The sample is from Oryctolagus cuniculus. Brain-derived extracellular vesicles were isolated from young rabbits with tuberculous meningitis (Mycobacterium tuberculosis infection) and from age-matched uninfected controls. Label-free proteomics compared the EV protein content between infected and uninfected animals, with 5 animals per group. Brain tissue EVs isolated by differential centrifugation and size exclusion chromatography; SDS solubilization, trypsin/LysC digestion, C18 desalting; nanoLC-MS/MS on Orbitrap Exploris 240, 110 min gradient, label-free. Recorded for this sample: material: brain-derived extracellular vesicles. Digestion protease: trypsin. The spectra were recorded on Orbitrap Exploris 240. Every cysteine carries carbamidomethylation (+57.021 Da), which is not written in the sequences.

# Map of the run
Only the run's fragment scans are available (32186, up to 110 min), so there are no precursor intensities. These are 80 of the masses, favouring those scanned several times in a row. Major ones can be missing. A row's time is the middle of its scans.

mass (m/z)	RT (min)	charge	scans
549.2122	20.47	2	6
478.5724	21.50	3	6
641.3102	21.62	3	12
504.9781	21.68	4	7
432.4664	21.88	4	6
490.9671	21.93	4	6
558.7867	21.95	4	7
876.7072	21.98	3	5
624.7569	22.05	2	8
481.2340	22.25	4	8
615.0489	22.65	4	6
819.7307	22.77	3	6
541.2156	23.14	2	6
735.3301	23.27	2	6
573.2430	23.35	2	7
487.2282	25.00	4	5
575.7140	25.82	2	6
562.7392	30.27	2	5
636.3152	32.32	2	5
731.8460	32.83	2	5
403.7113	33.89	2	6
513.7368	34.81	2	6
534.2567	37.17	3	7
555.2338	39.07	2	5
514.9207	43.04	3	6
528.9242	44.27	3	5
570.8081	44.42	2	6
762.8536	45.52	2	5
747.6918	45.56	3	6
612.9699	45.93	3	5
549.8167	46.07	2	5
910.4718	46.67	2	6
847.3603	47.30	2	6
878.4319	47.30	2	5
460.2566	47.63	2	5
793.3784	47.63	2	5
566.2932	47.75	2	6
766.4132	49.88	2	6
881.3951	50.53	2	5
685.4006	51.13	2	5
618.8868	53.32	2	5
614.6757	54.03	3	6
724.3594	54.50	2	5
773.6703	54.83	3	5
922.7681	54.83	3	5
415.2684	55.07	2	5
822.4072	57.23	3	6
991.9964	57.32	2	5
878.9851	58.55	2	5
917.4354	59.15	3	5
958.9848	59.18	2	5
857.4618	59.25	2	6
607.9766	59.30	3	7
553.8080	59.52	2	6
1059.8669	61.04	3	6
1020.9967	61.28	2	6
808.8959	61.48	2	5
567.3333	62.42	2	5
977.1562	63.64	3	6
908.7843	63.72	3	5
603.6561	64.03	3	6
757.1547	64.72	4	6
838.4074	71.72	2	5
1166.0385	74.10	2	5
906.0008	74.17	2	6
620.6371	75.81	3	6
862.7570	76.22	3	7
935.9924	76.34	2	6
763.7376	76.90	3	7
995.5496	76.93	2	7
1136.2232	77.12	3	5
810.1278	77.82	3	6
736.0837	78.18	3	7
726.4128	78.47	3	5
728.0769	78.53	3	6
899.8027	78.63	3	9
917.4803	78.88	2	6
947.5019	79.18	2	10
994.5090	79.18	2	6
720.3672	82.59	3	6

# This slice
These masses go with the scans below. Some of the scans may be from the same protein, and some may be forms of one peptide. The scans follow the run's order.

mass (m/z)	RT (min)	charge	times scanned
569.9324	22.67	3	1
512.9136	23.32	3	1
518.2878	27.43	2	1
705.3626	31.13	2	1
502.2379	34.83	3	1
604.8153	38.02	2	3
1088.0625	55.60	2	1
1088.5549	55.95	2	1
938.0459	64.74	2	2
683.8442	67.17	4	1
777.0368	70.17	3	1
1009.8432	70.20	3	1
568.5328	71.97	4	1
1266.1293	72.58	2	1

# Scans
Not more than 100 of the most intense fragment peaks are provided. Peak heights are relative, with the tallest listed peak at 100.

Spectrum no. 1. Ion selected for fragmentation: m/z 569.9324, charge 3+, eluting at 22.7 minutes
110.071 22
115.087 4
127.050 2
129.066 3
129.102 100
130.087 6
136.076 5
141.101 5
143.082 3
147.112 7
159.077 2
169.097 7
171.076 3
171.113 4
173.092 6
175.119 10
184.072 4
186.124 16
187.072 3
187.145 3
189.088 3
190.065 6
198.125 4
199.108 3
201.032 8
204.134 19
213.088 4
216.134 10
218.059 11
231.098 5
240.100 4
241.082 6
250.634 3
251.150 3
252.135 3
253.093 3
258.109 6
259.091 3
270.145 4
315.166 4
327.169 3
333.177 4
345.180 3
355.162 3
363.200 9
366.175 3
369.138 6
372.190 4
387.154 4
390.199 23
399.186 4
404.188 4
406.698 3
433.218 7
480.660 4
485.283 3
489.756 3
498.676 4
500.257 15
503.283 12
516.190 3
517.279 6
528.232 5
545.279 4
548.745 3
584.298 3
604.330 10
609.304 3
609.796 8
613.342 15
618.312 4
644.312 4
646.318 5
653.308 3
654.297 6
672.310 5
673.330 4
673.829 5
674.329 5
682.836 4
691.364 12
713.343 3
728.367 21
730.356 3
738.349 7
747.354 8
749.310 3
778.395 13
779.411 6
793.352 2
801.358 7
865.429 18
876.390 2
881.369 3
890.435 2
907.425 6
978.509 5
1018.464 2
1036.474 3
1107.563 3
Peptide candidates:
- GCGKPATEESSTLGEGK, 99%
Source protein: a variant or close relative of Neural cell adhesion molecule L1-like protein (CHL1, A0A5F9C772)
Assignments: 129.102: y1-H2O; 130.087: y1-NH3; 147.112: y1; 186.124: y2-H2O; 190.065: a2; 204.134: y2; 218.059: b2; 252.135: internal-PAT-H2O; 270.145: internal-PAT; 315.166: y3-H2O; 333.177: y3; 372.190: y4-H2O; 390.199: y4; 399.186: internal-PATE; 503.283: y5; 528.232: internal-PATEE; 604.330: y6; 644.312: y13-H2O(2+); 653.308: y13(2+); 654.297: b7-H2O; 672.310: b7; 674.329: y7-NH3; 691.364: y7; 778.395: y8; 801.358: b8; 907.425: y9; 1018.464: y10-H2O; 1036.474: y10
Likely also present: SKEEQELHDIHSTR, 3+, precursor 570.28. Ions: 175.119: y1; 216.134: b2; 345.180: b3; 363.200: y3; 500.257: y4; 613.342: y5; 728.367: y6; 865.429: y7; 978.509: y8

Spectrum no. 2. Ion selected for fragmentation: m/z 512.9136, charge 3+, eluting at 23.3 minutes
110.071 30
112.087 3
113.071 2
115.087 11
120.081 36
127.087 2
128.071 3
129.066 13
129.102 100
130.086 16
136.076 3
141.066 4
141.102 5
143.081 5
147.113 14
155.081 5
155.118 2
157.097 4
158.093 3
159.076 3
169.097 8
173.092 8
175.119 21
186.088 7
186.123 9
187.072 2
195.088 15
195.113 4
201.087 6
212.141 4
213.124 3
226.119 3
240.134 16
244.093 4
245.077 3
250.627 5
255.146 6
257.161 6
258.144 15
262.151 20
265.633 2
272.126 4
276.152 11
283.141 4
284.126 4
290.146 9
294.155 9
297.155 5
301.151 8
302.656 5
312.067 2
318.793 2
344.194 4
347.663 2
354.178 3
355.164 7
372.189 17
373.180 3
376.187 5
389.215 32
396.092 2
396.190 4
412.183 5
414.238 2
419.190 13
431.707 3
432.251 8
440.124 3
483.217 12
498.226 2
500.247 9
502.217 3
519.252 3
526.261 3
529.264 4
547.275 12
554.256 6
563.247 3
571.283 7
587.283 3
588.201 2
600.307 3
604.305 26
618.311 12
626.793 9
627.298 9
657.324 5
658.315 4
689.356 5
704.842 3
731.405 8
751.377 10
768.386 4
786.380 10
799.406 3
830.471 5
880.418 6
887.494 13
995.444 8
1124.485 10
Peptide candidates:
- GAGVKEDEFGKEDR, 99%
Source protein: High mobility group nucleosome binding domain 5 (HMGN5, A0A5F9DIR0)
Assignments: 112.087: imm(R-NH3); 120.081: imm(F); 129.066: b2; 158.093: a3; 175.119: y1; 186.088: b3; 265.633: y4-NH3(2+); 290.146: y2; 302.656: y5(2+); 376.187: y6(2+); 414.238: internal-GVKE; 419.190: y3; 431.707: y7-H2O(2+); 498.226: y8(2+); 502.217: internal-KEDE; 587.283: y5-NH3; 604.305: y5; 626.793: y10(2+); 627.298: y10(2+) isotope; 657.324: b7; 704.842: y12(2+); 751.377: y6; 880.418: y7; 995.444: y8; 1124.485: y9
Likely also present: HGVIVAADSR, 2+, precursor 512.78. Ions: 195.088: b2; 262.151: y2; 294.155: b3; 519.252: y5; 731.405: y7; 830.471: y8; 887.494: y9

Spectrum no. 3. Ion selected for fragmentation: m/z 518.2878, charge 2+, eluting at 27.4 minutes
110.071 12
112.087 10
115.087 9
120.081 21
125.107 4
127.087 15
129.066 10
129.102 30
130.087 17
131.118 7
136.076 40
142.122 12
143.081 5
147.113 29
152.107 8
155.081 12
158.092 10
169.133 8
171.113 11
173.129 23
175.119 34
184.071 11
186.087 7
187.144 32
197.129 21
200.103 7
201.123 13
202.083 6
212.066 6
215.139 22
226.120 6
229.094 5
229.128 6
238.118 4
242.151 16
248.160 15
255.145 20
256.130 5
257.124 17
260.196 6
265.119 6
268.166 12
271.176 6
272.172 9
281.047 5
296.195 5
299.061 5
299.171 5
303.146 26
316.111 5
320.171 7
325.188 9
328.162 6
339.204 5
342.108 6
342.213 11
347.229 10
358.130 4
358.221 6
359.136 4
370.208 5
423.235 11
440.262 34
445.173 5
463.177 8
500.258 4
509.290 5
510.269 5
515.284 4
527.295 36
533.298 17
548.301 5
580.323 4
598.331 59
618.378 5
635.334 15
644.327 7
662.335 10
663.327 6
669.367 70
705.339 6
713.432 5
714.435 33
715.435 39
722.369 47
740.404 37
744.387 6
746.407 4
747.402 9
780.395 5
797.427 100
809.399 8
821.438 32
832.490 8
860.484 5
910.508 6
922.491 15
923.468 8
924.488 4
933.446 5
Peptide candidates:
- LTVSSSNSIK, 99%
Source protein: Neural cell adhesion molecule L1-like protein (CHL1, A0A5F9C772)
Assignments: 129.102: y1-H2O; 130.087: y1-NH3; 147.113: y1; 187.144: a2; 197.129: b2-H2O; 215.139: b2; 260.196: y2; 296.195: b3-H2O; 347.229: y3; 548.301: y5; 635.334: y6; 705.339: y7-NH3; 722.369: y7; 821.438: y8; 922.491: y9

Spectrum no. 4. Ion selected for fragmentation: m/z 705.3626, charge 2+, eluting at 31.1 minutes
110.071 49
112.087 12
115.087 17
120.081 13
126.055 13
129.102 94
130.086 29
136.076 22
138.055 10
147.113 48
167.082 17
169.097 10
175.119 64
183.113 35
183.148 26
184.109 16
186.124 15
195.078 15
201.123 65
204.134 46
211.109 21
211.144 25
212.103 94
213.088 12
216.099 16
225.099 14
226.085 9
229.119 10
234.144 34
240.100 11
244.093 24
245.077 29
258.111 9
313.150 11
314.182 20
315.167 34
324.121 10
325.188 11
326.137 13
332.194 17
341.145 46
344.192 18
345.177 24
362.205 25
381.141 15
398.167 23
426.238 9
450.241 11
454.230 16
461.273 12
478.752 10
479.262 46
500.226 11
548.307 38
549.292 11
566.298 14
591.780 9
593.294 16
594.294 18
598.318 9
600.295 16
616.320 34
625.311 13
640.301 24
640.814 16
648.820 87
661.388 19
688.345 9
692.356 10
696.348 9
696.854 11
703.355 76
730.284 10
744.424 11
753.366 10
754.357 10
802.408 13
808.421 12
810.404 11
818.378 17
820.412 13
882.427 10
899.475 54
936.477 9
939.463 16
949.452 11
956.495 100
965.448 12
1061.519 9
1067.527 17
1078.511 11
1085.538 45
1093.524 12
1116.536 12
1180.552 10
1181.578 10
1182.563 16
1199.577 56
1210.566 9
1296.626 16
Peptide candidates:
- IPNEGPVSHFQGK, 99%
Source protein: Neural cell adhesion molecule L1-like protein (CHL1, A0A5F9C772)
Assignments: 110.071: imm(H); 120.081: imm(F); 129.102: y1-H2O; 130.086: y1-NH3; 147.113: y1; 183.148: a2; 184.109: internal-PN-CO; 186.124: y2-H2O; 204.134: y2; 211.144: b2; 212.103: internal-PN; 216.099: internal-NE-CO; 225.099: internal-SH; 244.093: internal-NE; 314.182: y3-H2O; 315.167: y3-NH3; 325.188: b3; 332.194: y3; 341.145: internal-PNE; 398.167: internal-PNEG; 426.238: a4; 450.241: y8(2+); 454.230: b4; 478.752: y9(2+); 479.262: y4; 500.226: internal-SHFQ; 591.780: y11-NH3(2+); 600.295: y11(2+); 616.320: y5; 640.301: y12-NH3(2+); 648.820: y12(2+); 696.348: internal-PVSHFQ; 696.854: precursor-NH3(2+); 703.355: y6; 899.475: y8; 939.463: y9-NH3; 956.495: y9; 1067.527: y10-H2O; 1085.538: y10; 1181.578: y11-H2O; 1182.563: y11-NH3; 1199.577: y11; 1296.626: y12
Likely also present: EVDEQM[Oxidation]LSVQSK, 2+, precursor 704.84. Ions: 229.119: b2; 234.144: y2; 362.205: y3; 461.273: y4; 548.307: y5; 661.388: y6; 808.421: y7; 936.477: y8; 1180.552: y10

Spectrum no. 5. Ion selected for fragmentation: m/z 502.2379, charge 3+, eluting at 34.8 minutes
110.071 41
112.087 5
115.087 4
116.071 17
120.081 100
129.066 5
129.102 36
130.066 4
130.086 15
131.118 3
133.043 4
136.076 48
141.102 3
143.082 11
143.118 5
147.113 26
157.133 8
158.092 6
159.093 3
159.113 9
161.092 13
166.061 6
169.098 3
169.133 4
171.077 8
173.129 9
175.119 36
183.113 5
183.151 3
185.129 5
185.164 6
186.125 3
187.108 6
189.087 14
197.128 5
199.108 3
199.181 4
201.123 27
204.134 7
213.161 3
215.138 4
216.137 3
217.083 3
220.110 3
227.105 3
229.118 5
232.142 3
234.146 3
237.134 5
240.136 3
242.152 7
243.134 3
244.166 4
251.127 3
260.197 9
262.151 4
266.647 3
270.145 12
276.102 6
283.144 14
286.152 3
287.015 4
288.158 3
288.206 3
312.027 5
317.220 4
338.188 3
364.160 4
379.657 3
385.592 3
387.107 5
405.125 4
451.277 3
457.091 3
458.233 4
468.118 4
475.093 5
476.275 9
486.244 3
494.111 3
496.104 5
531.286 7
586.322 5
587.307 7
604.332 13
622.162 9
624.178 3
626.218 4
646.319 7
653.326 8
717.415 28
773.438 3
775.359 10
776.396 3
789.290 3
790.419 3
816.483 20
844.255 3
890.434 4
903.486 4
Peptide candidates: unknown

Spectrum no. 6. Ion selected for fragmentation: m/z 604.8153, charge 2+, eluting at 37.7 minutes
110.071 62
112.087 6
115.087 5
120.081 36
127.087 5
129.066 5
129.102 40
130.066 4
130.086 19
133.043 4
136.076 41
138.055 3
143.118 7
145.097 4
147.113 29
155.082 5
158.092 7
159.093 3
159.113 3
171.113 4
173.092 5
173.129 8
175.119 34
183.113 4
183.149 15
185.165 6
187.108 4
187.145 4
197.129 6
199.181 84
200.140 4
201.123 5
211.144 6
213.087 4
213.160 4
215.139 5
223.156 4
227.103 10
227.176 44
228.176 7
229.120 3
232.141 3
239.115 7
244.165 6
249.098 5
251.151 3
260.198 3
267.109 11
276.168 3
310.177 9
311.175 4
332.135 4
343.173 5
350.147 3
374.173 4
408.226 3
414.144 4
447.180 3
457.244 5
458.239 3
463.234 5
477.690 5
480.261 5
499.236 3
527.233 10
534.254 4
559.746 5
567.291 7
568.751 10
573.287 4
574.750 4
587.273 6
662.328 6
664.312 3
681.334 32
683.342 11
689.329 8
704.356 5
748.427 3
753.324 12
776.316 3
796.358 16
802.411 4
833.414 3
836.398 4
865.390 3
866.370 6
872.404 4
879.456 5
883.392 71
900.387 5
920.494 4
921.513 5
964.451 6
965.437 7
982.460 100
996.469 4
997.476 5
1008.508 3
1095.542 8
Peptide candidates:
- IIVSDNSGTFR, 99%
Source protein: Neural cell adhesion molecule L1-like protein (CHL1, A0A5F9C772)
Assignments: 112.087: imm(R-NH3); 120.081: imm(F); 158.092: y1-NH3; 159.113: internal-VS-CO; 175.119: y1; 185.165: internal-IV-CO; 187.108: internal-VS; 199.181: a2; 213.160: internal-IV; 227.176: b2; 463.234: y4-NH3; 480.261: y4; 567.291: y5; 664.312: y6-NH3; 681.334: y6; 796.358: y7; 865.390: y8-H2O; 866.370: y8-NH3; 883.392: y8; 964.451: y9-H2O; 965.437: y9-NH3; 982.460: y9; 1095.542: y10

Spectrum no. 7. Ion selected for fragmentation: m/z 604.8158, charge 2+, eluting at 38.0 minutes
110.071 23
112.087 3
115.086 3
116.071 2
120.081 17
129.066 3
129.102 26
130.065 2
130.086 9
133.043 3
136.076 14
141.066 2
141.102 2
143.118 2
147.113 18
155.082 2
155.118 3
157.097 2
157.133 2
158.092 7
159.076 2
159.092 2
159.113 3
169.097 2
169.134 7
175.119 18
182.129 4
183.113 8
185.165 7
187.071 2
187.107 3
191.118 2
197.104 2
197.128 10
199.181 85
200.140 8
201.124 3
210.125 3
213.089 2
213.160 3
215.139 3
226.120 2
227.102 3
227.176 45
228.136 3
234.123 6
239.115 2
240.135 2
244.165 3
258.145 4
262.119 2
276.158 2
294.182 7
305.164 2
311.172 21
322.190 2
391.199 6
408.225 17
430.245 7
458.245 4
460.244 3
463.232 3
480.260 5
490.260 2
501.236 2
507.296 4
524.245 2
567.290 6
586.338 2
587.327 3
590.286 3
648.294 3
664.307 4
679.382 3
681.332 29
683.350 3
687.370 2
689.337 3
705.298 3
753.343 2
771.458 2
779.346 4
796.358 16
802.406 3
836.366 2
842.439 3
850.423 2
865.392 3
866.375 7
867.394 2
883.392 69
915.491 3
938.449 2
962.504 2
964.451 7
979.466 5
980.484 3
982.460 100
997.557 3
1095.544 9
Same precursor as scan 6 and at about the same time. Recurring here: scan 6's y1, y4, y5, y6, y7, y8, y9 and y10.
Peptide candidates:
- IIVSDNSGTFR, 99%
Source protein: Neural cell adhesion molecule L1-like protein (CHL1, A0A5F9C772)
Assignments: 112.087: imm(R-NH3); 120.081: imm(F); 141.066: internal-GT-H2O; 158.092: y1-NH3; 159.076: internal-GT; 159.113: internal-VS-CO; 169.097: internal-VS-H2O; 175.119: y1; 185.165: internal-IV-CO; 187.107: internal-VS; 199.181: a2; 213.160: internal-IV; 227.176: b2; 305.164: y2-NH3; 322.190: y2; 463.232: y4-NH3; 480.260: y4; 567.290: y5; 664.307: y6-NH3; 681.332: y6; 796.358: y7; 883.392: y8; 964.451: y9-H2O; 982.460: y9; 1095.544: y10

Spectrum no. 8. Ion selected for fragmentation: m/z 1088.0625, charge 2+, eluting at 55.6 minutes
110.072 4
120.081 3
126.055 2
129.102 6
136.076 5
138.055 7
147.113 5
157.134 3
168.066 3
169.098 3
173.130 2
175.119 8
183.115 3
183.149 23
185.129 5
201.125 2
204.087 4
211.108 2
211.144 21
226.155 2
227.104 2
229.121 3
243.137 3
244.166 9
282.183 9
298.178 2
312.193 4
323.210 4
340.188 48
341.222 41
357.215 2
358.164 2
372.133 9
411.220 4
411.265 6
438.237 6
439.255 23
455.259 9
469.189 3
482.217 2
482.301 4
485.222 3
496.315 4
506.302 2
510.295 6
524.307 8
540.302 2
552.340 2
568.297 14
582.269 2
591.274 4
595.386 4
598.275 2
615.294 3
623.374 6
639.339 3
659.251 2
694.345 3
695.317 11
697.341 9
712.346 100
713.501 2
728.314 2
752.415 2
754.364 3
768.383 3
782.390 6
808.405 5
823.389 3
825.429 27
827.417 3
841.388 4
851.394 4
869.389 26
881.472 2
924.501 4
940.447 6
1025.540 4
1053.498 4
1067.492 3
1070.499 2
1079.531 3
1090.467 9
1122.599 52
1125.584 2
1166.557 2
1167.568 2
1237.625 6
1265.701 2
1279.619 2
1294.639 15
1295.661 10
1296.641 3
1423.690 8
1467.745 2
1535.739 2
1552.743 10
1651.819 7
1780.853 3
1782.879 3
Peptide candidates:
- IAPLEVEEGDPTVLPCNPPK, 90%
Source protein: Neural cell adhesion molecule L1-like protein (CHL1, A0A5F9C772)
Assignments: 129.102: y1-H2O; 147.113: y1; 157.134: a2; 169.098: internal-AP; 173.130: internal-TV-CO; 183.149: internal-PL-CO; 185.129: b2; 201.125: internal-TV; 211.144: internal-PL; 226.155: y2-H2O; 243.137: internal-LE; 244.166: y2; 282.183: b3; 298.178: internal-PTV; 323.210: y3-H2O; 340.188: internal-PLE; 341.222: y3; 358.164: internal-EVE; 372.133: internal-PCN; 438.237: y4-NH3; 439.255: internal-PLEV; 455.259: y4; 469.189: internal-PCNP; 485.222: internal-LPCN; 496.315: a5; 506.302: b5-H2O; 524.307: b5; 568.297: internal-PLEVE; 595.386: a6; 598.275: y5-NH3; 615.294: y5; 623.374: b6; 695.317: y6-NH3; 697.341: internal-PLEVEE; 712.346: y6; 752.415: b7; 808.405: y7-NH3; 825.429: y7; 881.472: b8; 924.501: y8; 1025.540: y9; 1053.498: b10; 1079.531: precursor-NH3(2+); 1122.599: y10; 1237.625: y11; 1294.639: y12; 1423.690: y13; 1552.743: y14; 1651.819: y15; 1780.853: y16

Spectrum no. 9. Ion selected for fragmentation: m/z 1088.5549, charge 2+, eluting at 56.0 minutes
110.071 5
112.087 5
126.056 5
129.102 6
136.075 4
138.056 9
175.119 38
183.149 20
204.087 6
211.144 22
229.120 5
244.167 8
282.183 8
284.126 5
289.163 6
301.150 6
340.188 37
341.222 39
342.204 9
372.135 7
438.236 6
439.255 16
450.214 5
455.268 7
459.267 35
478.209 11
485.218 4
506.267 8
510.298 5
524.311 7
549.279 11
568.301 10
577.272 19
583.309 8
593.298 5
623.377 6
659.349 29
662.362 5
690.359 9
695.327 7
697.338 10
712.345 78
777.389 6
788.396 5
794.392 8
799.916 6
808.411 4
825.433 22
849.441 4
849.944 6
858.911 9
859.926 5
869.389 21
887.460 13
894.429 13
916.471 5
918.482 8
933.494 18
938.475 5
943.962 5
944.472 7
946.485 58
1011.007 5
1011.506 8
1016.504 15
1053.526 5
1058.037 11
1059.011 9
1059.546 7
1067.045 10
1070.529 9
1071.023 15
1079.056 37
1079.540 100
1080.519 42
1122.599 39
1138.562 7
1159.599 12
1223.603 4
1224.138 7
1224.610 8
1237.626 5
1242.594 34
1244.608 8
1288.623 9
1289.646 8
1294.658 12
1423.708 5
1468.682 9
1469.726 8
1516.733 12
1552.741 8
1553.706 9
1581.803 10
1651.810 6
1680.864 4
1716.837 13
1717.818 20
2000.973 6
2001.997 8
Peptide candidates:
- IAPLEVEEGDPTVLPCNPPK as its M+1 isotope, 99%
Source protein: Neural cell adhesion molecule L1-like protein (CHL1, A0A5F9C772)
Assignments: 129.102: y1-H2O; 244.167: y2; 282.183: b3; 340.188: internal-PLE; 341.222: y3; 342.204: internal-LEV; 372.135: internal-PCN; 438.236: y4-NH3; 439.255: internal-PLEV; 455.268: y4; 485.218: internal-LPCN; 524.311: b5; 568.301: internal-PLEVE; 623.377: b6; 695.327: y6-NH3; 712.345: y6; 808.411: y7-NH3; 825.433: y7; 938.475: b9; 1053.526: b10; 1079.056: precursor-H2O(2+); 1079.540: precursor-NH3(2+); 1122.599: y10; 1237.626: y11; 1294.658: y12; 1423.708: y13; 1552.741: y14; 1651.810: y15

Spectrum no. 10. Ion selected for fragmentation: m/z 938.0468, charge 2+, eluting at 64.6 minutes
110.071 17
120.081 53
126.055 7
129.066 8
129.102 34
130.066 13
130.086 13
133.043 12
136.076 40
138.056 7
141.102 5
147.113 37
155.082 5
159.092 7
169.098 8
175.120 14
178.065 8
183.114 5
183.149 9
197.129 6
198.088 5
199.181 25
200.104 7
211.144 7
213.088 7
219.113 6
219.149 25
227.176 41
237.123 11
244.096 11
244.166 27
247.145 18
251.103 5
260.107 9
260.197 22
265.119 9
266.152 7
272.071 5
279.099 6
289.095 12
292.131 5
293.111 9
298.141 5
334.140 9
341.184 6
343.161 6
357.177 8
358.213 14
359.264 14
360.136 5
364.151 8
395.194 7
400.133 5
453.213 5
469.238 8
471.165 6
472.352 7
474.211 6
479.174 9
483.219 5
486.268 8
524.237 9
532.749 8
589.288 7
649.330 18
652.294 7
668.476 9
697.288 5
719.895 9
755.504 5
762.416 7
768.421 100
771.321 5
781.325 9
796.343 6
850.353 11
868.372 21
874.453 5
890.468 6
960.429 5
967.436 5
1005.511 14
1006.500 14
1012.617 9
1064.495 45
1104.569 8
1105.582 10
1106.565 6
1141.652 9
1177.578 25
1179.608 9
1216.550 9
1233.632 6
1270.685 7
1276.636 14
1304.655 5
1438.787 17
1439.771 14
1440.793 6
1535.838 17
Peptide candidates:
- LLLPPAEEGAESPVIVLK, 99%
Source protein: Neural cell adhesion molecule L1-like protein (CHL1, A0A5F9C772)
Assignments: 129.102: y1-H2O; 130.086: y1-NH3; 147.113: y1; 199.181: a2; 227.176: b2; 260.197: y2; 266.152: internal-PPA; 298.141: internal-PAE; 359.264: y3; 395.194: internal-PPAE; 472.352: y4; 524.237: internal-PPAEE; 668.476: y6; 719.895: y14(2+); 755.504: y7; 768.421: y15(2+); 1012.617: y10; 1141.652: y11; 1270.685: y12; 1304.655: b13; 1438.787: y14; 1535.838: y15

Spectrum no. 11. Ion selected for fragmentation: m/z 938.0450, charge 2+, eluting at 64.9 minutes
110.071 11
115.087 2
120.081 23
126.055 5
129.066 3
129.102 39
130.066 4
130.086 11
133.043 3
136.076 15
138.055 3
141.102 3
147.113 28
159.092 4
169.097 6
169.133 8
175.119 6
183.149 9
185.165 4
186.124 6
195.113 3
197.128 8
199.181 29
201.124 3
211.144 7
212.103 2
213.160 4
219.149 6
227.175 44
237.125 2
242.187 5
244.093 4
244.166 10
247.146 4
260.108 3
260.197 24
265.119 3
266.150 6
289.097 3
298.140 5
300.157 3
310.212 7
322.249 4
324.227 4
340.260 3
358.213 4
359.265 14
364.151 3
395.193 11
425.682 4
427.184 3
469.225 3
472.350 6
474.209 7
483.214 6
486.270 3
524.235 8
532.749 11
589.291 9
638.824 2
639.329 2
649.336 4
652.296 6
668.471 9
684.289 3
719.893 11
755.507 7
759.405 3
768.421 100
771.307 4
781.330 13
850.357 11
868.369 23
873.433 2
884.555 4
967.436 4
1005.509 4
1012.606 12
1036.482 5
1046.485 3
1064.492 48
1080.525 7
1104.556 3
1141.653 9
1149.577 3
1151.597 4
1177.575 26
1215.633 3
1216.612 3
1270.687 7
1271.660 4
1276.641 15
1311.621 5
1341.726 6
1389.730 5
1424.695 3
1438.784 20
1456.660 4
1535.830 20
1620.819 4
Same precursor as scan 10 and at about the same time. Shared peaks include scan 10's y7, y10, y11, y12, y14, y14(2+), y15 and y15(2+).
Peptide candidates:
- LLLPPAEEGAESPVIVLK, 99%
Source protein: Neural cell adhesion molecule L1-like protein (CHL1, A0A5F9C772)
Assignments: 129.066: internal-GA; 129.102: y1-H2O; 130.086: y1-NH3; 141.102: internal-PA-CO; 147.113: y1; 169.097: internal-PA; 169.133: internal-PV-CO; 183.149: internal-LP-CO; 185.165: internal-VI-CO; 195.113: internal-PP; 197.128: internal-PV; 199.181: a2; 211.144: internal-LP; 213.160: internal-VI; 227.175: b2; 242.187: y2-H2O; 260.197: y2; 266.150: internal-PPA; 298.140: internal-PAE; 310.212: internal-PVI; 322.249: b3-H2O; 324.227: internal-LLP; 340.260: b3; 359.265: y3; 395.193: internal-PPAE; 427.184: internal-PAEE; 472.350: y4; 524.235: internal-PPAEE; 668.471: y6; 719.893: y14(2+); 755.507: y7; 768.421: y15(2+); 1012.606: y10; 1141.653: y11; 1270.687: y12; 1341.726: y13; 1438.784: y14; 1535.830: y15

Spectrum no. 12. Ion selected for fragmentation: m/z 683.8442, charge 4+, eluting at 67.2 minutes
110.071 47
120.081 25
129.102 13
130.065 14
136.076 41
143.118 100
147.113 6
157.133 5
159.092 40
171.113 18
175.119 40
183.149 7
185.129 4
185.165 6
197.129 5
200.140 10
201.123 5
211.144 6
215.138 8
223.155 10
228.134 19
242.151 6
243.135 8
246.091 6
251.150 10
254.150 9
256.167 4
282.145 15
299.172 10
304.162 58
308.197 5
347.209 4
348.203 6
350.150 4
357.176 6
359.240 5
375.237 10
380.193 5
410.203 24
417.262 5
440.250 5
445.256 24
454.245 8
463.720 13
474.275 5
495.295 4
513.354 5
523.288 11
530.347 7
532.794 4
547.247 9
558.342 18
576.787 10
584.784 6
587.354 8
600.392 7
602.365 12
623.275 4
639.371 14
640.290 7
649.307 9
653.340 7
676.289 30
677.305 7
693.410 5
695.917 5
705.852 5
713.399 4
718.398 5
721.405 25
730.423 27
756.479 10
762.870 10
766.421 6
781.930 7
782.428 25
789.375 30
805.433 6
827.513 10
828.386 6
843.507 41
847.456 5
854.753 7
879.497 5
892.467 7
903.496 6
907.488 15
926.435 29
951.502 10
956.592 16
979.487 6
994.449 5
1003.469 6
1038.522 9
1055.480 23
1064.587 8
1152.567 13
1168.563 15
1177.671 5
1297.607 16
Peptide candidates:
- GLPPLHIYWMNIELEHIEQDER, 99%
Source protein: Neural cell adhesion molecule L1-like protein (CHL1, A0A5F9C772)
Assignments: 110.071: imm(H); 136.076: imm(Y); 143.118: a2; 159.092: imm(W); 171.113: b2; 175.119: y1; 183.149: internal-LP-CO; 200.140: internal-NI-CO; 211.144: internal-LP; 215.138: internal-IE-CO; 223.155: internal-LH-CO; 228.134: internal-NI; 243.135: internal-IE; 246.091: internal-MN; 251.150: internal-LH; 304.162: y2; 308.197: internal-LPP; 347.209: b4-H2O; 348.203: internal-PLH; 350.150: internal-YW; 357.176: internal-NIE; 380.193: internal-LEH; 445.256: internal-PPLH; 463.720: y7(2+); 547.247: y4; 558.342: internal-PPLHI; 584.784: y9(2+); 649.307: y10(2+); 676.289: y5; 705.852: y11(2+); 721.405: internal-PPLHIY; 762.870: y12(2+); 789.375: y6; 828.386: y13(2+); 854.753: y20(3+); 926.435: y7; 994.449: y15-NH3(2+); 1055.480: y8; 1168.563: y9; 1297.607: y10

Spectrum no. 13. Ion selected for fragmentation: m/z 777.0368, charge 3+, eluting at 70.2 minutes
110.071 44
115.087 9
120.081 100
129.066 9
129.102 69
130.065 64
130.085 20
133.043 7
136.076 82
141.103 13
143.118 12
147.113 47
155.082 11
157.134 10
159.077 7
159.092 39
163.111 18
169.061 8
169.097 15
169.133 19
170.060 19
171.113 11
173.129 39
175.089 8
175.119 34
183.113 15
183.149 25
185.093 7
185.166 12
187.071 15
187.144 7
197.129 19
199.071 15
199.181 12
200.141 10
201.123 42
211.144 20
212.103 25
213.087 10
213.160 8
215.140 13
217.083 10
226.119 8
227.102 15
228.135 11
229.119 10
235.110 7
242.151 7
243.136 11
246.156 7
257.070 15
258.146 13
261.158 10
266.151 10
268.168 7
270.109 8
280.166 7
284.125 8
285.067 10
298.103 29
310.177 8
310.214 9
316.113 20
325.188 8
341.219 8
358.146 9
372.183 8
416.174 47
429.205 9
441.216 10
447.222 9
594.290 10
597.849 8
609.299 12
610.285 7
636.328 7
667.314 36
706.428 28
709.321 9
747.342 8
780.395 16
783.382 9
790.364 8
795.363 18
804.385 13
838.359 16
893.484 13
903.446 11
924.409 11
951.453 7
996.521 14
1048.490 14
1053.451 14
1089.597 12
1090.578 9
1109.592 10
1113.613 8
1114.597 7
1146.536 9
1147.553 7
Peptide candidates:
- [Acetyl]-GSELETAM[Oxidation]ETLINVFHAHSGK, 90%
Source protein: Protein S100 (S100A1, G1SI86)
Assignments: 110.071: imm(H); 120.081: imm(F); 129.102: y1-H2O; 130.085: y1-NH3; 147.113: y1; 159.077: a2; 169.061: b2-H2O; 187.071: b2; 298.103: b3-H2O; 316.113: b3; 429.205: b4; 636.328: y6; 783.382: y7; 951.453: b17(2+); 1109.592: y10

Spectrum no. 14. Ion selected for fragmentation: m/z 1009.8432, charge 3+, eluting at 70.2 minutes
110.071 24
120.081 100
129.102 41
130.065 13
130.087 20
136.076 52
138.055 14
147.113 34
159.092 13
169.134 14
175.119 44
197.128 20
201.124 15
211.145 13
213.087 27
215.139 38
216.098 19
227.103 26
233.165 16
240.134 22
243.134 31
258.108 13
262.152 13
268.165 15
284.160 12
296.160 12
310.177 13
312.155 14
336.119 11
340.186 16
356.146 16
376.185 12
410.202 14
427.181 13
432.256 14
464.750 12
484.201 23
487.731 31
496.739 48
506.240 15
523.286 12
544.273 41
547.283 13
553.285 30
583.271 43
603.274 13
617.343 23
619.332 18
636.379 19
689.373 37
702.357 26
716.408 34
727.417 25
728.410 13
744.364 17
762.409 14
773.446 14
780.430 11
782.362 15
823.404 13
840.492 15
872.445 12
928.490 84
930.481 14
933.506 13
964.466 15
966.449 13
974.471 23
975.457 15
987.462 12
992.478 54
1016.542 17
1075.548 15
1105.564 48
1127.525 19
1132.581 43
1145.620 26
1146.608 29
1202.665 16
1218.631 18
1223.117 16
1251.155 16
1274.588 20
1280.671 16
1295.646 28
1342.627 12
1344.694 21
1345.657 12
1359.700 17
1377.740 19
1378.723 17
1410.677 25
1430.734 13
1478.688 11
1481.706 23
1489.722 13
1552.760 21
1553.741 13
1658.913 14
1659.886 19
Peptide candidates:
- VPEEQPPNTLIGSLAADYGFPDVGHLYK, 99%
Source protein: Protocadherin 1 (PCDH1, G1TCM5)
Assignments: 110.071: imm(H); 120.081: imm(F); 129.102: y1-H2O; 130.087: y1-NH3; 136.076: imm(Y); 147.113: y1; 169.134: a2; 197.128: b2; 258.108: internal-AAD; 310.177: y2; 312.155: internal-PDV; 336.119: internal-DYG; 356.146: internal-PEE; 410.202: internal-PPNT; 464.750: y8(2+); 484.201: internal-PEEQ; 506.240: internal-PDVGH; 523.286: internal-PPNTL; 583.271: b5; 617.343: y5; 716.408: y6; 928.490: y8; 974.471: b9-H2O; 975.457: b9-NH3; 992.478: b9; 1075.548: y9; 1105.564: b10; 1132.581: y10; 1218.631: b11; 1223.117: y23(2+); 1295.646: y11; 1344.694: b13-H2O; 1345.657: b13-NH3; 1359.700: b26(2+); 1410.677: y12; 1481.706: y13; 1552.760: y14

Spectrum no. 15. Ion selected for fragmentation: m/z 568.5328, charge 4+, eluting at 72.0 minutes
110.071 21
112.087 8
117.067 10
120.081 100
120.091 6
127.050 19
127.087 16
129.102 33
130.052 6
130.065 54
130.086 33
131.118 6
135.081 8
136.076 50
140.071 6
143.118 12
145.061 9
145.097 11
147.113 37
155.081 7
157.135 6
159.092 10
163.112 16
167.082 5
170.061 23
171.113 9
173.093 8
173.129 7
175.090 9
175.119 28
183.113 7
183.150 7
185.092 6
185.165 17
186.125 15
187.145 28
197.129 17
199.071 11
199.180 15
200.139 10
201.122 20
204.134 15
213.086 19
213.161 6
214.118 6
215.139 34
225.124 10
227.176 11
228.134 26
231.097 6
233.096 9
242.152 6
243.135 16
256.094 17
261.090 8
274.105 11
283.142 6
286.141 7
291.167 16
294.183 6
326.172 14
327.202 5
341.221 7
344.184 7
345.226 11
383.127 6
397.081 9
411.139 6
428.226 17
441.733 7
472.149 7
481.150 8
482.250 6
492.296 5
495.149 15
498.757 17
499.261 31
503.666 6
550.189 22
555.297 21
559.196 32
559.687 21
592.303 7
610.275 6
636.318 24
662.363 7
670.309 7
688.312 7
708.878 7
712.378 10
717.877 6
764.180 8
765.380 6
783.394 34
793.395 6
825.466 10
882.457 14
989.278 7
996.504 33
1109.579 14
Relative to scan 13, this peptide measures about 57.99 Da lighter. The peaks in common include scan 13's y1, y6, y7 and y10.
Peptide candidates:
- GSELETAMETLINVFHAHSGK, 99%
Source protein: Protein S100 (S100A1, G1SI86)
Assignments: 110.071: imm(H); 117.067: a2; 120.081: imm(F); 127.050: b2-H2O; 129.102: y1-H2O; 130.086: y1-NH3; 145.061: b2; 147.113: y1; 186.125: y2-H2O; 204.134: y2; 256.094: b3-H2O; 274.105: b3; 291.167: y3; 326.172: internal-LET-H2O; 327.202: internal-INV; 341.221: internal-LIN; 344.184: internal-LET; 428.226: y4; 441.733: y8(2+); 498.757: y9(2+); 499.261: y5; 555.297: y10(2+); 636.318: y6; 662.363: y12(2+); 670.309: b7-H2O; 688.312: b7; 717.877: y13-H2O(2+); 765.380: y7-H2O; 783.394: y7; 882.457: y8; 996.504: y9; 1109.579: y10

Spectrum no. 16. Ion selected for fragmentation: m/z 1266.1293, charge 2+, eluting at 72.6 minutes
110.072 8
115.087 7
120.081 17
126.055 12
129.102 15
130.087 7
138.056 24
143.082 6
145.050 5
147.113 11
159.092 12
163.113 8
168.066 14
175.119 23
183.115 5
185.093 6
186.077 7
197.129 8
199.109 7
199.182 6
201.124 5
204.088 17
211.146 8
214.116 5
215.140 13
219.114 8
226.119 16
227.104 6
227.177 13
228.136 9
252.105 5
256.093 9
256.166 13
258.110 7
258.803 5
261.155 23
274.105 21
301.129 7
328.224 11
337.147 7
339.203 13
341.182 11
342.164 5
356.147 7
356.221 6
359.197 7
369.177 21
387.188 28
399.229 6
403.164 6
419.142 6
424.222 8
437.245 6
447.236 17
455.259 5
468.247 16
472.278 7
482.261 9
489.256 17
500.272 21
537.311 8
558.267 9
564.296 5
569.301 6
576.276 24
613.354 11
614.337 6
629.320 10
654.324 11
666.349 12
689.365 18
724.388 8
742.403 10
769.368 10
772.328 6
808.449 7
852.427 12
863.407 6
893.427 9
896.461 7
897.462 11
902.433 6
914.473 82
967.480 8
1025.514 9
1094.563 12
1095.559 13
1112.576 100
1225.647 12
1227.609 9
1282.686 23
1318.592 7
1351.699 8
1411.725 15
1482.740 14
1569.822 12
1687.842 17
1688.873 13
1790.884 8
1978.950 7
Peptide candidates:
- GDTLLLECFAEGLPTPQIEWNK, 99%
Source protein: Neural cell adhesion molecule L1-like protein (CHL1, A0A5F9C772)
Assignments: 120.081: imm(F); 129.102: y1-H2O; 130.087: y1-NH3; 147.113: y1; 159.092: imm(W); 197.129: internal-TL-H2O; 199.109: internal-PT; 199.182: internal-LL-CO; 211.146: internal-LP; 215.140: internal-TL; 219.114: internal-FA; 226.119: internal-PQ; 227.177: internal-LL; 256.093: b3-H2O; 258.110: internal-AEG; 261.155: y2; 274.105: b3; 301.129: internal-WN; 328.224: internal-TLL; 339.203: internal-PQI; 356.221: internal-LLE; 369.177: b4-H2O; 387.188: b4; 403.164: internal-LEC; 424.222: internal-PTPQ; 447.236: y3; 468.247: internal-PQIE; 472.278: a5; 482.261: b5-H2O; 500.272: b5; 558.267: y4-H2O; 576.276: y4; 613.354: b6; 654.324: internal-PQIEW; 666.349: internal-PTPQIE; 689.365: y5; 724.388: b7-H2O; 742.403: b7; 896.461: y7-H2O; 897.462: y7-NH3; 902.433: b8; 914.473: y7; 1094.563: y9-H2O; 1095.559: y9-NH3; 1112.576: y9; 1225.647: y10; 1282.686: y11; 1411.725: y12; 1482.740: y13

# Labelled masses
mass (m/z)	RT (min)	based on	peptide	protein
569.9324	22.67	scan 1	GCGKPATEESSTLGEGK	a variant or close relative of CHL1
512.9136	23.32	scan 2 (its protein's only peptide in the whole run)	GAGVKEDEFGKEDR	HMGN5 (rests on one peptide)
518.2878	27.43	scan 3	LTVSSSNSIK	CHL1
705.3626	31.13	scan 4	IPNEGPVSHFQGK	CHL1
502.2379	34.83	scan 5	no label	-
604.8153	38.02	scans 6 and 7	IIVSDNSGTFR	CHL1
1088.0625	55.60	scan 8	IAPLEVEEGDPTVLPCNPPK	CHL1
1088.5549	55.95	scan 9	IAPLEVEEGDPTVLPCNPPK as its M+1 isotope	CHL1
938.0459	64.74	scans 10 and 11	LLLPPAEEGAESPVIVLK	CHL1
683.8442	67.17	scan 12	GLPPLHIYWMNIELEHIEQDER	CHL1
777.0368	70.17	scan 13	[Acetyl]-GSELETAM[Oxidation]ETLINVFHAHSGK	S100A1
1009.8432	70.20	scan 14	VPEEQPPNTLIGSLAADYGFPDVGHLYK	PCDH1
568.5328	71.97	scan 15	GSELETAMETLINVFHAHSGK	S100A1
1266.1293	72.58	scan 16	GDTLLLECFAEGLPTPQIEWNK	CHL1

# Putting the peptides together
- Scans 1, 3, 4, 6, 7, 8, 9, 10, 11, 12 and 16: 8 peptides of Neural cell adhesion molecule L1-like protein (CHL1, A0A5F9C772) or of its close relatives.